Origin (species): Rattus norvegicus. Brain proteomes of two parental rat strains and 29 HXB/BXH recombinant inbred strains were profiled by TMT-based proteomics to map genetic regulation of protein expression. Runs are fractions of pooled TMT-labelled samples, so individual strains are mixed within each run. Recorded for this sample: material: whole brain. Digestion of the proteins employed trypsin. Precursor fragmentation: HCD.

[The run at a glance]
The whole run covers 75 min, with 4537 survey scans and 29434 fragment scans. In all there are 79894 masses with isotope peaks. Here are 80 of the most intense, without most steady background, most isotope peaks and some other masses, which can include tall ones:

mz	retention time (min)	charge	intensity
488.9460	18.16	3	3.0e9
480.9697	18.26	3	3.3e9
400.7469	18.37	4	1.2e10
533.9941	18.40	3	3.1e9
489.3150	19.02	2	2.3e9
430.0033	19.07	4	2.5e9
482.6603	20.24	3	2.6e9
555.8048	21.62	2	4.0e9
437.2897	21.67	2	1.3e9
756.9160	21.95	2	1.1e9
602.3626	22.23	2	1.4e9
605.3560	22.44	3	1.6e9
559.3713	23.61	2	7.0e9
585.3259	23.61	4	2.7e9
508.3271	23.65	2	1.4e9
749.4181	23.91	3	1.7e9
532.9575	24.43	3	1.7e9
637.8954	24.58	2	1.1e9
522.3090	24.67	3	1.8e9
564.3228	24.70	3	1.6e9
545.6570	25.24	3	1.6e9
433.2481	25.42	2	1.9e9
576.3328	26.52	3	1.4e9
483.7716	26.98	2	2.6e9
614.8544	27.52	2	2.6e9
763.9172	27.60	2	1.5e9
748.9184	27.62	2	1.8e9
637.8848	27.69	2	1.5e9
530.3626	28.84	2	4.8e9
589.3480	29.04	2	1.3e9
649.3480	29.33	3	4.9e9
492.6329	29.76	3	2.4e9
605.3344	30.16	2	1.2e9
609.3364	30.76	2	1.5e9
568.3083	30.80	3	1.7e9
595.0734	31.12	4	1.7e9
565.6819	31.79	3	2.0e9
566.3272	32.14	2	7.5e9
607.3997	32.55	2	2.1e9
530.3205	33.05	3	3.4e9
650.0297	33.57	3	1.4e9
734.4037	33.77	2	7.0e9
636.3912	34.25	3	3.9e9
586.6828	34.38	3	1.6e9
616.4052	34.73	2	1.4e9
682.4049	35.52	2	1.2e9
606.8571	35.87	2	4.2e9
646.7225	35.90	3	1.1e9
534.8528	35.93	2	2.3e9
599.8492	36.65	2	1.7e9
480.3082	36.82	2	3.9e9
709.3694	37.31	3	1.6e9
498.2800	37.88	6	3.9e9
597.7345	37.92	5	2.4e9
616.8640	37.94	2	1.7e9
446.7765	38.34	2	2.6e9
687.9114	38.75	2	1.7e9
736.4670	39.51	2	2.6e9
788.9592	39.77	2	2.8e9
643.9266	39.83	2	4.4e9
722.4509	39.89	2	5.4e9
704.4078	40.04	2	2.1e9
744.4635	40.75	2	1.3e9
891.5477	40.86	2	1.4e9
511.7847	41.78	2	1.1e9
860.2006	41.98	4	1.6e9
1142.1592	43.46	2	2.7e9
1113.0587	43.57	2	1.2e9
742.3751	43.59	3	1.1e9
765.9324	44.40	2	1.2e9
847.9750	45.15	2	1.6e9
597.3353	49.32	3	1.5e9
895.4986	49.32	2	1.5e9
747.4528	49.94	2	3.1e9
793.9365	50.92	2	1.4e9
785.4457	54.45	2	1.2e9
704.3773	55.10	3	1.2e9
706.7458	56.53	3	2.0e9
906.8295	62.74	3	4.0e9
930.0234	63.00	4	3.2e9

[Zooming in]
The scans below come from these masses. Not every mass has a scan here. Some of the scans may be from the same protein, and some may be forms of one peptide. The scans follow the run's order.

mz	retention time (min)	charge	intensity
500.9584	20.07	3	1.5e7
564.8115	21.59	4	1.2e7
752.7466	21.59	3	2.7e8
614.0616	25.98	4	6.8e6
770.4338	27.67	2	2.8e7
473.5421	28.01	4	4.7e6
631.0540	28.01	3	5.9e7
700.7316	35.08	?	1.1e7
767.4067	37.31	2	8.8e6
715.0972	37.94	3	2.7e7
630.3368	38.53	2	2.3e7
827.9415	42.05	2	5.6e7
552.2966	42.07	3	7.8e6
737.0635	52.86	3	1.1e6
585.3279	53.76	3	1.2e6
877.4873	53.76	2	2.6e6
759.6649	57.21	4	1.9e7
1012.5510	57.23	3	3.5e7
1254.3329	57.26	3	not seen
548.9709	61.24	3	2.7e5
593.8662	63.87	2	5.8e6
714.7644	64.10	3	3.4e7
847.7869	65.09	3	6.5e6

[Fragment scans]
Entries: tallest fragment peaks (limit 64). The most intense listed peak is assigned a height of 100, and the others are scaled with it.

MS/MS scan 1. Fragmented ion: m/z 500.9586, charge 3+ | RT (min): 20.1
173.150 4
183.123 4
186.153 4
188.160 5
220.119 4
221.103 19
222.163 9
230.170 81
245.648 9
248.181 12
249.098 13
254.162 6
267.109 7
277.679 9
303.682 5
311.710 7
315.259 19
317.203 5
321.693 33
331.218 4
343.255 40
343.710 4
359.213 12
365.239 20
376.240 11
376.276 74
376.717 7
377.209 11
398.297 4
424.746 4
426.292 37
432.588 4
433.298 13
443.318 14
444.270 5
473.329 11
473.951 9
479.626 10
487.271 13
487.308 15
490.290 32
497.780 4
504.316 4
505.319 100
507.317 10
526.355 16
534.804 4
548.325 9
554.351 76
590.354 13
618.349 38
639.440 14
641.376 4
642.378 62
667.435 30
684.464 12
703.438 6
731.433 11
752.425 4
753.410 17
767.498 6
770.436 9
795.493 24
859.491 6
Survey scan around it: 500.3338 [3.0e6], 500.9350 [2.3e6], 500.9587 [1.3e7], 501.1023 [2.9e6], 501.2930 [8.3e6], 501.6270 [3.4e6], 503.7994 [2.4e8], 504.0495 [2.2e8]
Ions assigned:
505.319 y2
230.170 intact tag
554.351 b3-CH4SO
376.276 y1
642.378 y3
343.255 b1
618.349 b3
426.292 b2-CH4SO
321.693 y3^2+
490.290 b2
667.435 b4-CH4SO
795.493 b5-CH4SO
315.259 a1
753.410 y4-NH3
487.308 y2-H2O
249.098 int. HE-H2O
590.354 a3
377.209 y4-NH3^2+
731.433 b4
479.626 precursor-CH4SO^3+
770.436 y4
267.109 int. HE
376.717 y4-H2O^2+
703.438 a4
859.491 b5
752.425 y4-H2O
497.780 y6-NH3^2+
Leading candidate: [TMT6plex]-LM[Oxidation]QLQHEK[TMT6plex]
Confidence in the match: near certain, 99%

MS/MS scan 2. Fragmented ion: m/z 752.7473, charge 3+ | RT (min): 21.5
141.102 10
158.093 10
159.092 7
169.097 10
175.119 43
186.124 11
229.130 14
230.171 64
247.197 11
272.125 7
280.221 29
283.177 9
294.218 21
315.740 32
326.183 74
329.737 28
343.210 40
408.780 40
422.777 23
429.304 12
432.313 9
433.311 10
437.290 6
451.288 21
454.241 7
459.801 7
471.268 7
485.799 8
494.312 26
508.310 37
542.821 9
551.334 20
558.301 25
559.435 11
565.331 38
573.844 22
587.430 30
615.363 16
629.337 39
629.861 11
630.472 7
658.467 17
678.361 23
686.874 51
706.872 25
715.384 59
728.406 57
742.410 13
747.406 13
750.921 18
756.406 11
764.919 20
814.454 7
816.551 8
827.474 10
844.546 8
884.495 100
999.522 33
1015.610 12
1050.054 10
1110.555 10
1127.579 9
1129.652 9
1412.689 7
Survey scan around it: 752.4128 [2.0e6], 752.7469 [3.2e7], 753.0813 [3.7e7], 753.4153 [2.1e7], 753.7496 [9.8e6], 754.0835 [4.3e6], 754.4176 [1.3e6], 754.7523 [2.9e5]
Ions assigned:
884.495 y9
326.183 y3-NH3
230.171 intact tag
715.384 b9^2+
728.406 y7
686.874 b8^2+
175.119 y1
343.210 y3
629.337 y6
565.331 b6^2+
508.310 b5^2+
999.522 y10
587.430 b1
329.737 b2^2+
706.872 b9-NH3^2+
558.301 y5
422.777 b3^2+
678.361 b8-NH3^2+
294.218 b1^2+
451.288 b4^2+
764.919 b10^2+
658.467 b2
229.130 y2-NH3
1015.610 b5
756.406 b10-NH3^2+
559.435 a1
169.097 int. PA
158.093 y1-NH3
141.102 int. PA-CO
827.474 y8
1110.555 y11-NH3
1127.579 y11
1129.652 b6
844.546 b3
816.551 a3
814.454 b11^2+
272.125 int. DGV
471.268 y4
159.092 immonium W
1412.689 y14
630.472 a2
454.241 y4-NH3
Leading candidate: [TMT6plex]-K[TMT6plex]AWGNNQDGVVASQPAR
Confidence in the match: near certain, 99%

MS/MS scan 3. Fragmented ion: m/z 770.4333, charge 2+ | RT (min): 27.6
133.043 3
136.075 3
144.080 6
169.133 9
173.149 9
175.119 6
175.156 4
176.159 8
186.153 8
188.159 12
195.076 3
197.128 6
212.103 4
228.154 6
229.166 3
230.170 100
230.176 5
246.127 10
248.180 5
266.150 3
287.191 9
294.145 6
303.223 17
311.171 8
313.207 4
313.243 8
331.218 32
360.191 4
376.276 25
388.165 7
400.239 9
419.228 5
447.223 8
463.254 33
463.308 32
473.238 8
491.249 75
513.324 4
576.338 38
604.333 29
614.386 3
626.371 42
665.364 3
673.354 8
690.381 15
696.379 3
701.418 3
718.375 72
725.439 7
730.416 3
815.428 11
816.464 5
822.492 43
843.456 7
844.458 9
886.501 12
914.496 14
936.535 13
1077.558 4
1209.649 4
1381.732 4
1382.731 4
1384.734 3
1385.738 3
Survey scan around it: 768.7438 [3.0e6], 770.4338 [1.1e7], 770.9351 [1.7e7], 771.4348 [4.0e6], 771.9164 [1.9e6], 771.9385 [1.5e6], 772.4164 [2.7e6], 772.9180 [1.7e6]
Ions assigned:
230.170 intact tag
491.249 b2
718.375 b4
822.492 y5
626.371 y3
576.338 a3
463.254 a2
331.218 b1
463.308 y2
604.333 b3
376.276 y1
303.223 a1
690.381 a4
914.496 b6
936.535 y6
886.501 a6
815.428 b5
169.133 int. PV-CO
447.223 int. PVYS
473.238 b2-H2O
311.171 int. NPV
388.165 int. C[Carbamidomethyl]IN
725.439 y4
197.128 int. PV
1077.558 b7
1209.649 y8
360.191 int. PVY
212.103 int. NP
136.075 immonium Y
133.043 immonium C(cam)
Leading candidate: [TMT6plex]-TC[Carbamidomethyl]INPVYSK[TMT6plex]
Confidence in the match: near certain, 99%

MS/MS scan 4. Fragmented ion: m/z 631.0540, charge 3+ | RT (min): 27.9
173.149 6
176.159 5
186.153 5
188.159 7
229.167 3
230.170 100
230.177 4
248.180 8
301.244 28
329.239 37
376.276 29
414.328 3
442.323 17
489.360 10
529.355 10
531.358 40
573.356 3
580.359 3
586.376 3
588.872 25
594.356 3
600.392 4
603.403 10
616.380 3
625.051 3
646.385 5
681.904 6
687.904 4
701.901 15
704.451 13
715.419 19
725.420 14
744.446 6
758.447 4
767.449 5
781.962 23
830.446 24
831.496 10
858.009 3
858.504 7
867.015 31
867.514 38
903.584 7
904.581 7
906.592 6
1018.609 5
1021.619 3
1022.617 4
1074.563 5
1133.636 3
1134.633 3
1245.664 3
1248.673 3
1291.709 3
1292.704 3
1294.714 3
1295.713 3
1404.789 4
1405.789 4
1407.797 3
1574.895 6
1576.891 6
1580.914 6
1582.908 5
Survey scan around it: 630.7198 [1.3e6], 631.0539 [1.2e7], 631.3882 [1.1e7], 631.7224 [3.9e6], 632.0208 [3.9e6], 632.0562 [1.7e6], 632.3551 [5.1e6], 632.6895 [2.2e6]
Ions assigned:
230.170 intact tag
531.358 y5^2+
329.239 b1
376.276 y1
301.244 a1
588.872 y6^2+
830.446 b6
781.962 y10^2+
715.419 b5
442.323 b2
701.901 b9^2+
725.420 y9^2+
704.451 y4
529.355 b3
603.403 y3
489.360 y2
681.904 y8^2+
646.385 y7^2+
600.392 b4
758.447 b10^2+
625.051 precursor-H2O^3+
594.356 b7^2+
580.359 y6-NH3^2+
414.328 a2
573.356 int. K[TMT6plex]TN
586.376 y3-NH3
Leading candidate: [TMT6plex]-VLSADDK[TMT6plex]TNIK[TMT6plex]
Confidence in the match: near certain, 99%

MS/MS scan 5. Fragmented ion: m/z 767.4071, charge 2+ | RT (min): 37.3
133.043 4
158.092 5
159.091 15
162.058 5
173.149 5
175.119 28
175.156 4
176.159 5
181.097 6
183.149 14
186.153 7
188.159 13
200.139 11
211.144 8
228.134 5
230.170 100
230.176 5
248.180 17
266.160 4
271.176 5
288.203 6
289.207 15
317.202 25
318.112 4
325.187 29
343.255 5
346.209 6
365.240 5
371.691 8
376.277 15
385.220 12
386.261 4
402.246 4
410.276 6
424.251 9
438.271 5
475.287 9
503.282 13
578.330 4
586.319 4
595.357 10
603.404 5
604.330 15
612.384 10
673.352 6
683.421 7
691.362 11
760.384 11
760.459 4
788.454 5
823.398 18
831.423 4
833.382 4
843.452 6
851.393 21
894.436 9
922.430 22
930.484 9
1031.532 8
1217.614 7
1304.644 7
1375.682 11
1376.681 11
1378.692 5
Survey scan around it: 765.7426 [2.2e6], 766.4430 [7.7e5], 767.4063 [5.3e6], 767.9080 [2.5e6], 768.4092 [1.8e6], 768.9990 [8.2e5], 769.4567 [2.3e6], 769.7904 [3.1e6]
Ions assigned:
230.170 intact tag
325.187 int. PLN
175.119 y1
317.202 b1
922.430 b6
851.393 b5
823.398 a5
159.091 immonium W
604.330 b3
289.207 a1
183.149 int. PL-CO
503.282 b2
385.220 y3-NH3
691.362 b4
200.139 int. LN-CO
595.357 y5-NH3
612.384 y5
930.484 y8
475.287 a2
894.436 a6
211.144 int. PL
1031.532 y9
1217.614 y10
683.421 y6
673.352 b4-H2O
843.452 y7
288.203 y2
158.092 y1-NH3
228.134 int. LN
438.271 int. PLNI
271.176 y2-NH3
833.382 b5-H2O
133.043 immonium C(cam)
402.246 y3
586.319 b3-H2O
Leading candidate: [TMT6plex]-SWTSC[Carbamidomethyl]APLNIR
Confidence in the match: near certain, 99%

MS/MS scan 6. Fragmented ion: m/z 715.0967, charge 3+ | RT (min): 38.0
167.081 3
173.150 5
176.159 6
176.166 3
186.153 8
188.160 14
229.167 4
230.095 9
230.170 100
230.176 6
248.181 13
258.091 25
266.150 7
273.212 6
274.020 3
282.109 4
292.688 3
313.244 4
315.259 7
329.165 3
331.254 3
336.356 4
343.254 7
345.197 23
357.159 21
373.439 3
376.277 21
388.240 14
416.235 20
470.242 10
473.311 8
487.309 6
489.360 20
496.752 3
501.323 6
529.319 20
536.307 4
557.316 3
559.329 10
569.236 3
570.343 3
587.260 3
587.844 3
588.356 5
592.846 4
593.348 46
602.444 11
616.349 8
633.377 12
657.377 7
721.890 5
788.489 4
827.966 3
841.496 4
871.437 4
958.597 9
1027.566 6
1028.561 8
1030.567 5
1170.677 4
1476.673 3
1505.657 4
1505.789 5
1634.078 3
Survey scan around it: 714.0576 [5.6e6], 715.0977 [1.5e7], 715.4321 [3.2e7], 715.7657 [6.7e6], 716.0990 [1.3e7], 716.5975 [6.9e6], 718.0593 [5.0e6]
Ions assigned:
230.170 intact tag
593.348 b7^2+
345.197 b1
357.159 int. PC[Carbamidomethyl]V
376.277 y1
416.235 b2
489.360 y2
529.319 b3
388.240 a2
602.444 y3
470.242 int. PC[Carbamidomethyl]VI
958.597 y6
616.349 b4
657.377 int. SK[TMT6plex]PD
501.323 a3
487.309 b5^2+
721.890 b9^2+
588.356 a4
1170.677 y8
827.966 b11^2+
570.343 int. K[TMT6plex]PD
569.236 int. PDPC[Carbamidomethyl]V
Leading candidate: [TMT6plex]-DALSK[TMT6plex]PDPC[Carbamidomethyl]VILK[TMT6plex]
Confidence in the match: near certain, 99%

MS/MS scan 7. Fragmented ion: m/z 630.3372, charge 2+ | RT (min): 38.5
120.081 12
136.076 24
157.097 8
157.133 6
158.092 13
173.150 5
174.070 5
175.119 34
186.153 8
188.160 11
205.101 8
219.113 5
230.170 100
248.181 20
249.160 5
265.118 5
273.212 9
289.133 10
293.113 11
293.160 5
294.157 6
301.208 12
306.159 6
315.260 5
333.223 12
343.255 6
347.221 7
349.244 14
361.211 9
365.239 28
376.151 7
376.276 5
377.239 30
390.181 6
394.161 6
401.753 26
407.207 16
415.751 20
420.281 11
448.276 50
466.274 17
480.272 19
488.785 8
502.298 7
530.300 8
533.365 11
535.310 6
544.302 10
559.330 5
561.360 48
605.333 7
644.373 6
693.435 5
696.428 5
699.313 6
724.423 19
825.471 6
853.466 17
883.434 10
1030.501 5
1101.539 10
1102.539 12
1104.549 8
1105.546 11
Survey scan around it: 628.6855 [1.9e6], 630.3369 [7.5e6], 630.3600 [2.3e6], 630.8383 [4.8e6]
Ions assigned:
230.170 intact tag
448.276 b2
561.360 b3
175.119 y1
377.239 b1
136.076 immonium Y
724.423 b4
853.466 b5
407.207 y3
349.244 a1
158.092 y1-NH3
120.081 immonium F
533.365 a3
420.281 a2
289.133 y2-NH3
883.434 y7
376.151 int. YET-H2O
394.161 int. YET
306.159 y2
699.313 y5
390.181 y3-NH3
825.471 a5
696.428 a4
Leading candidate: [TMT6plex]-FAIYETMR
Confidence in the match: near certain, 99%

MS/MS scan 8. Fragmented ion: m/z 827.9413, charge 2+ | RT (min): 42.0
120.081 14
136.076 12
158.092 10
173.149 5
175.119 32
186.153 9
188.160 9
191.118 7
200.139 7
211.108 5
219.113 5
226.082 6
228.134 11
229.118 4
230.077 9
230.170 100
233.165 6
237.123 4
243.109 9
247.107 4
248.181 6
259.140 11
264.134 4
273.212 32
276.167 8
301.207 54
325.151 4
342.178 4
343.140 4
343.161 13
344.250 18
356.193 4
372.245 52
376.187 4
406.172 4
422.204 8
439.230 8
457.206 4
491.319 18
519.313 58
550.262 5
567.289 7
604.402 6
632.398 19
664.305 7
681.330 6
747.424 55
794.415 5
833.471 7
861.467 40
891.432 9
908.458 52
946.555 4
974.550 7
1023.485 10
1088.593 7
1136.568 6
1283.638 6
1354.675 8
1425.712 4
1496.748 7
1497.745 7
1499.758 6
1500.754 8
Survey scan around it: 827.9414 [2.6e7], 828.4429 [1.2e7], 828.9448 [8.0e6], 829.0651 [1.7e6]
Ions assigned:
230.170 intact tag
519.313 b3
747.424 b5
301.207 b1
908.458 y7
372.245 b2
861.467 b6
175.119 y1
273.212 a1
632.398 b4
344.250 a2
491.319 a3
120.081 immonium F
343.161 int. IDN
136.076 immonium Y
259.140 y2-NH3
228.134 int. NL
158.092 y1-NH3
1023.485 y8
243.109 int. NQ
891.432 y7-NH3
230.077 int. DN
439.230 y3
1354.675 y11
276.167 y2
422.204 y3-NH3
1088.593 b8
664.305 y5-NH3
833.471 a6
191.118 int. AF-CO
200.139 int. NL-CO
974.550 b7
567.289 y4
1136.568 y9
1283.638 y10
681.330 y5
604.402 a4
550.262 y4-NH3
794.415 y6
219.113 int. AF
406.172 int. NQY
946.555 a7
376.187 int. FID
342.178 int. NLN
229.118 int. ID
356.193 int. LNQ
457.206 int. DNLN
Leading candidate: [TMT6plex]-AAFIDNLNQYTR
Confidence in the match: near certain, 99%

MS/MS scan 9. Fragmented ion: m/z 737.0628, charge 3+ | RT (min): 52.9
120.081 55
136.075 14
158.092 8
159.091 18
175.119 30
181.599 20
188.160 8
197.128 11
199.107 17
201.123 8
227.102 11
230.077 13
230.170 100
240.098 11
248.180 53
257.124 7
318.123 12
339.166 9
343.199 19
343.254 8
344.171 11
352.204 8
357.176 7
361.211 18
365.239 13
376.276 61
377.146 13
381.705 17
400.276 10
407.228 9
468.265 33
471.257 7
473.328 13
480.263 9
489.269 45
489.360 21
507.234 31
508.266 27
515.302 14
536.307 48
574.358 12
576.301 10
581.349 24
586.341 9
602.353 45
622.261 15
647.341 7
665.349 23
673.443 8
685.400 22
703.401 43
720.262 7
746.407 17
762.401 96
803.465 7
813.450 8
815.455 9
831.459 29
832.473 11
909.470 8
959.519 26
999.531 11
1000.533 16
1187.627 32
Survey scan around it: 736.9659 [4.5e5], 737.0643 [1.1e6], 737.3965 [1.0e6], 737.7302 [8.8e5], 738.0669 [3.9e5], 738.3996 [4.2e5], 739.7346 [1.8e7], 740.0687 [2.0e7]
Ions assigned:
230.170 intact tag
762.401 y4
376.276 y1
120.081 immonium F
536.307 y2
489.269 b2
602.353 b3
703.401 b4
1187.627 b8
831.459 b5
959.519 b6
665.349 y3
343.199 int. QLT
361.211 b1
381.705 y4^2+
199.107 int. PE-CO
574.358 a3
227.102 int. PE
813.450 b5-H2O
909.470 y5
803.465 a5
257.124 int. QQ
357.176 int. QLD
647.341 y3-H2O
471.257 b2-H2O
Leading candidate: [TMT6plex]-MQLTQQLDLFPEC[Carbamidomethyl]K[TMT6plex]
Confidence in the match: near certain, 99%

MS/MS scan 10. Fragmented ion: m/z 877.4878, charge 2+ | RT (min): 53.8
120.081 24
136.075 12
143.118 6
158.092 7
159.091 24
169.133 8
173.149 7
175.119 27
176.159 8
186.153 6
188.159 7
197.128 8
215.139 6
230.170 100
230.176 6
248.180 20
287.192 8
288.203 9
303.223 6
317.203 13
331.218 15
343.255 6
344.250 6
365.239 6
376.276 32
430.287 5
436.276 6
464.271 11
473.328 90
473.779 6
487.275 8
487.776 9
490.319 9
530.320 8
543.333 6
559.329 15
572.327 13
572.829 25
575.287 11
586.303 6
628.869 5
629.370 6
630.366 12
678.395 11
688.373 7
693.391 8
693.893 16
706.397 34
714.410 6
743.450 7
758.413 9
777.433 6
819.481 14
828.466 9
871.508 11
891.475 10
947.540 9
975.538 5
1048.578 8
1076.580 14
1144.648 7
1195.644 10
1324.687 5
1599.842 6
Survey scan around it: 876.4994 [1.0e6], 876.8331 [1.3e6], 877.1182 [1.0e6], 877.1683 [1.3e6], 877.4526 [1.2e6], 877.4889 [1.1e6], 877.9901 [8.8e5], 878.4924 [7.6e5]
Ions assigned:
230.170 intact tag
706.397 b4
175.119 y1
120.081 immonium F
559.329 b3
331.218 b1
819.481 b5
1076.580 b7
136.075 immonium Y
678.395 y5
1195.644 y9
947.540 b6
1048.578 y8
158.092 y1-NH3
303.223 a1
430.287 b2
1324.687 y10
Leading candidate: [TMT6plex]-TVEFLQEYIINR
Confidence in the match: near certain, 99%

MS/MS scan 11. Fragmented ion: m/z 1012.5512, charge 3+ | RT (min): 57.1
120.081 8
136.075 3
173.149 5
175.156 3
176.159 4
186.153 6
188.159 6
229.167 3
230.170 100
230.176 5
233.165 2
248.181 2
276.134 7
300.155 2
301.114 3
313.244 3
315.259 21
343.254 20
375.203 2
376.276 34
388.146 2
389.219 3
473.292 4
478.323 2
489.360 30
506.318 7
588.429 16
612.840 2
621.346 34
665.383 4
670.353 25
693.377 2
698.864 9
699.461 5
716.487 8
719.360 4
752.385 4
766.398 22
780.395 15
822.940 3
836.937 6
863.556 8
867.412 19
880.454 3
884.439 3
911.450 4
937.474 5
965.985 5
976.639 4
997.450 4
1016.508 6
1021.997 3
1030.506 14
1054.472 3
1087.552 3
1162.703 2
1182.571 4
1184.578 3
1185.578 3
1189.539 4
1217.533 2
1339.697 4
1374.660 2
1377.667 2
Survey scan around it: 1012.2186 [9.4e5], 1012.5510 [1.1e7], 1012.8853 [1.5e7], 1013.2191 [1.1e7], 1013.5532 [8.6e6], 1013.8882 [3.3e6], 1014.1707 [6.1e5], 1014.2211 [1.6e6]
Ions assigned:
230.170 intact tag
376.276 y1
621.346 b3
489.360 y2
670.353 b7^2+
315.259 a1
343.254 b1
867.412 b5
588.429 y3
780.395 b9^2+
1030.506 b14^2+
698.864 b8^2+
716.487 y4
863.556 y5
120.081 immonium F
276.134 int. FQ
506.318 b2
836.937 b10^2+
965.985 b13^2+
937.474 b12^2+
699.461 y4-NH3
473.292 int. DK[TMT6plex]
1339.697 b7
976.639 y6
719.360 int. DMDK[TMT6plex]
752.385 b4
136.075 immonium Y
301.114 int. NGE
880.454 b11^2+
389.219 int. LFQ
1021.997 b14-NH3^2+
1162.703 y8
612.840 b6^2+
693.377 int. K[TMT6plex]DGY
300.155 int. GEL
375.203 int. FQV
478.323 a2
388.146 int. SNGE
Leading candidate: [TMT6plex]-IYDMDK[TMT6plex]DGYISNGELFQVLK[TMT6plex]
Confidence in the match: near certain, 99%

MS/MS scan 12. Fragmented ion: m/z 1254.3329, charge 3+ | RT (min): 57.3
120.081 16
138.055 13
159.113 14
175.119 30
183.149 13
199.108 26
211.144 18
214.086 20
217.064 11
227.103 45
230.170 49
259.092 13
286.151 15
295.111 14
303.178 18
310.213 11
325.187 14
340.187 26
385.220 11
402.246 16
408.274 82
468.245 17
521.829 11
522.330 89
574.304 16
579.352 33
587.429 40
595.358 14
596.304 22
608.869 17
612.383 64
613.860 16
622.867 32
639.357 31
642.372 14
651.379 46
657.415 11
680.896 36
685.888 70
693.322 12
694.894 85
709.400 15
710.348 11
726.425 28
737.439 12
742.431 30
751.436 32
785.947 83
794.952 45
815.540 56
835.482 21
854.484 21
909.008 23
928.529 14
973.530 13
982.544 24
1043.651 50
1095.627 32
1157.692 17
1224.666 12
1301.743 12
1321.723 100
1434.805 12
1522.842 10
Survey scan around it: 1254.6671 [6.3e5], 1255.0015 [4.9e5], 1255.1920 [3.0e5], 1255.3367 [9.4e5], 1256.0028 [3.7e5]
Ions assigned:
1321.723 y11
522.330 b5^2+
694.894 b9^2+
785.947 b11-H2O^2+
408.274 b3^2+
685.888 b9-H2O^2+
612.383 y5
815.540 b3
1043.651 b5
230.170 intact tag
651.379 b8^2+
227.103 int. PE
794.952 b11^2+
587.429 b1
579.352 b6^2+
1095.627 y9
751.436 b10^2+
622.867 b7^2+
175.119 y1
742.431 b10-H2O^2+
726.425 y6
340.187 int. LPE
199.108 int. PE-CO
982.544 y8
909.008 b13^2+
596.304 int. PELQQ
854.484 y7
835.482 b12-H2O^2+
303.178 y2
211.144 int. LP
468.245 int. PELQ
1157.692 b6
120.081 immonium F
402.246 y3
613.860 b7-H2O^2+
286.151 y2-NH3
709.400 y6-NH3
325.187 int. NPL
642.372 b8-H2O^2+
295.111 int. FM[Oxidation]
595.358 y5-NH3
183.149 int. LP-CO
259.092 int. EE
973.530 b14^2+
1301.743 b8
1434.805 y12
1224.666 y10
310.213 int. PLV
710.348 int. PELQQN
385.220 y3-NH3
Leading candidate: [TMT6plex]-K[TMT6plex]LDLDNSGSLSVEEFM[Oxidation]SLPELQQNPLVQR
Confidence in the match: near certain, 99%

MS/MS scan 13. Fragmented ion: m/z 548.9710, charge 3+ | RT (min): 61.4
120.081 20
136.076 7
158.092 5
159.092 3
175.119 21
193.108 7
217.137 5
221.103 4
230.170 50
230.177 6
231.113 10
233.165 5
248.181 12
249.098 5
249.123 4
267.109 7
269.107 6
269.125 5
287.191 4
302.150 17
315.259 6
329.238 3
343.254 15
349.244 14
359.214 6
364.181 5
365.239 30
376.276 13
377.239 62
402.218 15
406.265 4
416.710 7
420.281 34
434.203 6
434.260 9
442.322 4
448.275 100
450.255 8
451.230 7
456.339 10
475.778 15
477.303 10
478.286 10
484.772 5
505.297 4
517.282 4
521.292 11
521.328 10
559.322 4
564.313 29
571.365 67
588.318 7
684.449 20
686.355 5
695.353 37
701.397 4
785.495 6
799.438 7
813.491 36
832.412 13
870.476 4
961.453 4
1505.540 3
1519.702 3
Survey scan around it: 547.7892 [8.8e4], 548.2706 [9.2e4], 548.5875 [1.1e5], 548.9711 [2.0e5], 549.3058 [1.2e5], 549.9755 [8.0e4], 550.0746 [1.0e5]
Ions assigned:
571.365 b3
230.170 intact tag
695.353 y5
813.491 b5
564.313 y4
175.119 y1
684.449 b4
120.081 immonium F
475.778 b6^2+
343.254 b1
832.412 y6
456.339 b2
451.230 y3
416.710 y6^2+
434.203 y3-NH3
785.495 a5
315.259 a1
158.092 y1-NH3
961.453 y7
Leading candidate: [TMT6plex]-LIDLEHMLFER
Confidence in the match: near certain, 99%

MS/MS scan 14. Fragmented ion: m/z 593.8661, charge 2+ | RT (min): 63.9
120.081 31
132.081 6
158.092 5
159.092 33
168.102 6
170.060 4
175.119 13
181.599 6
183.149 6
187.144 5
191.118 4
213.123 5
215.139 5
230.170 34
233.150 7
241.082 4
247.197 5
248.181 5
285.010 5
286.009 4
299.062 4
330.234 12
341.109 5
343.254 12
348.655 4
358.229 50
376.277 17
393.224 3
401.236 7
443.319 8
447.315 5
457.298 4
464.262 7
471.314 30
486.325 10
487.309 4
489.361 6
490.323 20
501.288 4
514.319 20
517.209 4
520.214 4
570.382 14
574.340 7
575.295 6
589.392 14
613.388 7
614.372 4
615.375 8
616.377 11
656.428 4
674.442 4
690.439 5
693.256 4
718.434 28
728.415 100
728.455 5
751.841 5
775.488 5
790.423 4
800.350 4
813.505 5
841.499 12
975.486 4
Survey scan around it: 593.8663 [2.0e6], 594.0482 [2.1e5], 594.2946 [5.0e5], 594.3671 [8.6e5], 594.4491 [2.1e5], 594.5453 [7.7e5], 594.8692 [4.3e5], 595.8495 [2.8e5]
Ions assigned:
728.415 b5
230.170 intact tag
514.319 b3
841.499 b6
486.325 a3
613.388 b4
574.340 y5
233.150 y2
401.236 b2
813.505 a6
215.139 y2-H2O
Leading candidate: [TMT6plex]-GNLVDLITL
Confidence in the match: likely, 70%

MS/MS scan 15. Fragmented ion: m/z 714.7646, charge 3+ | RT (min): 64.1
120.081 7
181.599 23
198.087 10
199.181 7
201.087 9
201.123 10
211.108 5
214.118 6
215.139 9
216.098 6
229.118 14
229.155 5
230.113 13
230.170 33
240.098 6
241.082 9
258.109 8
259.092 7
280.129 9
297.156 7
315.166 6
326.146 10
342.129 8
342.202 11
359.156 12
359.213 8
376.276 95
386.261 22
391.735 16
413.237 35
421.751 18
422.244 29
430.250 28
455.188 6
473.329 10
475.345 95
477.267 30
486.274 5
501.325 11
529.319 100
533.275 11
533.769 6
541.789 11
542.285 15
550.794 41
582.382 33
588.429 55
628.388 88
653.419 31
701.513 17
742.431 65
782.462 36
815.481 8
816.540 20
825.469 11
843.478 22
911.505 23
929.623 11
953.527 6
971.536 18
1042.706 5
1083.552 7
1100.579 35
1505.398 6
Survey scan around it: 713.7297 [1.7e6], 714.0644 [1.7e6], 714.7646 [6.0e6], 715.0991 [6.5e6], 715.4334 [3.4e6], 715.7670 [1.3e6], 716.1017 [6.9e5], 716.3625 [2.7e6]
Ions assigned:
529.319 b3
376.276 y1
475.345 y2
628.388 b4
742.431 b5
588.429 y3
1100.579 b8
230.170 intact tag
430.250 b2
843.478 b6
816.540 y5
971.536 b7
701.513 y4
229.118 int. LD
230.113 int. TQ
359.156 int. TQE
929.623 y6
825.469 b6-H2O
342.202 int. LLD
501.325 a3
201.123 int. LD-CO
198.087 int. NT-H2O
815.481 a6
359.213 b1
258.109 int. QE
1083.552 b8-NH3
297.156 int. VNT-H2O
315.166 int. VNT
216.098 int. NT
214.118 int. VN
953.527 b7-H2O
240.098 int. QE-H2O
1042.706 y7
Leading candidate: [TMT6plex]-EAVVNTQELLDLLVK[TMT6plex]
Confidence in the match: near certain, 99%

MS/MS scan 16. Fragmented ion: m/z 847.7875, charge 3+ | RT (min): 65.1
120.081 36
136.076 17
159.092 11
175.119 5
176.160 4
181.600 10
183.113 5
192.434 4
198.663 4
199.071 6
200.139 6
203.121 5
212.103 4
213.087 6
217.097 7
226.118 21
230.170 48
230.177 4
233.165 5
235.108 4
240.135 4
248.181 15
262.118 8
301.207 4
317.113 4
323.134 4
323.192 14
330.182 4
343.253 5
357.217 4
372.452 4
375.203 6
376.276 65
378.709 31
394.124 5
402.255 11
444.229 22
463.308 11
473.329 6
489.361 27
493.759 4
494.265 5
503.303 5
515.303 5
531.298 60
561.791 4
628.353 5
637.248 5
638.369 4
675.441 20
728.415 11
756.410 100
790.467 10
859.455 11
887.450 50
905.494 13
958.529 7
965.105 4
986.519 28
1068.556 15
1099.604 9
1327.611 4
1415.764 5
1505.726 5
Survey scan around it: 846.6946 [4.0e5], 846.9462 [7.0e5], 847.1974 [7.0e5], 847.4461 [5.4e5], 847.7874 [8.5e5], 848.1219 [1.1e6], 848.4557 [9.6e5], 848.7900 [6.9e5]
Ions assigned:
756.410 b5
376.276 y1
531.298 b3
887.450 b6
230.170 intact tag
120.081 immonium F
986.519 b7
489.361 y2
226.118 int. PQ
675.441 y3
136.076 immonium Y
1068.556 y6
905.494 y5
159.092 immonium W
728.415 a5
859.455 a6
402.255 b2
790.467 y4
1099.604 b8
262.118 int. FN
958.529 a7
375.203 int. LFN
628.353 b4
394.124 int. YDD
503.303 a3
301.207 b1
Leading candidate: [TMT6plex]-ATEPQMVLFNLYDDWLK[TMT6plex]
Confidence in the match: near certain, 99%

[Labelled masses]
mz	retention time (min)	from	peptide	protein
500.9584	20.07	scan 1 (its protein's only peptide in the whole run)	[TMT6plex]-LM[Oxidation]QLQHEK[TMT6plex]	Ccdc6 (rests on one peptide)
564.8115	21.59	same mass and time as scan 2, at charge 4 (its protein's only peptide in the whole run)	[TMT6plex]-K[TMT6plex]AWGNNQDGVVASQPAR	Snap25 (rests on one peptide)
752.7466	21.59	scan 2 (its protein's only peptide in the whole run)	[TMT6plex]-K[TMT6plex]AWGNNQDGVVASQPAR	Snap25 (rests on one peptide)
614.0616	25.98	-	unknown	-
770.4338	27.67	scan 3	[TMT6plex]-TC[Carbamidomethyl]INPVYSK[TMT6plex]	Cpne4
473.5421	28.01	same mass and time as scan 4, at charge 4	[TMT6plex]-VLSADDK[TMT6plex]TNIK[TMT6plex]	Hba1 (or a close relative)
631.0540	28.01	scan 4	[TMT6plex]-VLSADDK[TMT6plex]TNIK[TMT6plex]	Hba1 (or a close relative)
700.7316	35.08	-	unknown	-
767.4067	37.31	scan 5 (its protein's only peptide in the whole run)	[TMT6plex]-SWTSC[Carbamidomethyl]APLNIR	Ivns1abp (rests on one peptide)
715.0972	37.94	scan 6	[TMT6plex]-DALSK[TMT6plex]PDPC[Carbamidomethyl]VILK[TMT6plex]	Cpne4
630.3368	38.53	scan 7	[TMT6plex]-FAIYETMR	Slc25a10
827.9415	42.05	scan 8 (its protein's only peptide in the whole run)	[TMT6plex]-AAFIDNLNQYTR	Kyat3 (rests on one peptide)
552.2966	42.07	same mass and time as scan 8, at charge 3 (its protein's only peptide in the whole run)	[TMT6plex]-AAFIDNLNQYTR	Kyat3 (rests on one peptide)
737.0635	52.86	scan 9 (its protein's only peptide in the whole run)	[TMT6plex]-MQLTQQLDLFPEC[Carbamidomethyl]K[TMT6plex]	Tprkb (rests on one peptide)
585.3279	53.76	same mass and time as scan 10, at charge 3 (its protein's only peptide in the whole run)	[TMT6plex]-TVEFLQEYIINR	Akap8 (rests on one peptide)
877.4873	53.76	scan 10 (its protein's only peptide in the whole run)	[TMT6plex]-TVEFLQEYIINR	Akap8 (rests on one peptide)
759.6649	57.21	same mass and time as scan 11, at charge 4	[TMT6plex]-IYDMDK[TMT6plex]DGYISNGELFQVLK[TMT6plex]	Ppp3r1
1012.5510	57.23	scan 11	[TMT6plex]-IYDMDK[TMT6plex]DGYISNGELFQVLK[TMT6plex]	Ppp3r1
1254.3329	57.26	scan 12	[TMT6plex]-K[TMT6plex]LDLDNSGSLSVEEFM[Oxidation]SLPELQQNPLVQR	Ppp3r1
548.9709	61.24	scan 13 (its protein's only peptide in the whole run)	[TMT6plex]-LIDLEHMLFER	Rnf168 (rests on one peptide)
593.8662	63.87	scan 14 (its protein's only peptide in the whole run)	[TMT6plex]-GNLVDLITL (uncertain)	Mkln1, if the peptide is right (rests on one peptide)
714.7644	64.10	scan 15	[TMT6plex]-EAVVNTQELLDLLVK[TMT6plex]	Prpf8
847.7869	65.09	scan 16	[TMT6plex]-ATEPQMVLFNLYDDWLK[TMT6plex]	Prpf8

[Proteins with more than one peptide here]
- Scans 3 and 6: 2 peptides of Copine 4 (Cpne4, A0ABK0LVU1). These scans cover residues 57-69 and 87-95 of its 575 residues.
- Scans 11 and 12: 2 peptides of Calcineurin subunit B type 1 (Ppp3r1, P63100). These scans cover residues 29-57 and 98-117 of its 170 residues.
- Scans 15 and 16: 2 peptides of Pre-mRNA-processing-splicing factor 8 (Prpf8, G3V6H2). These scans cover residues 1276-1290 and 1909-1925 of its 2335 residues.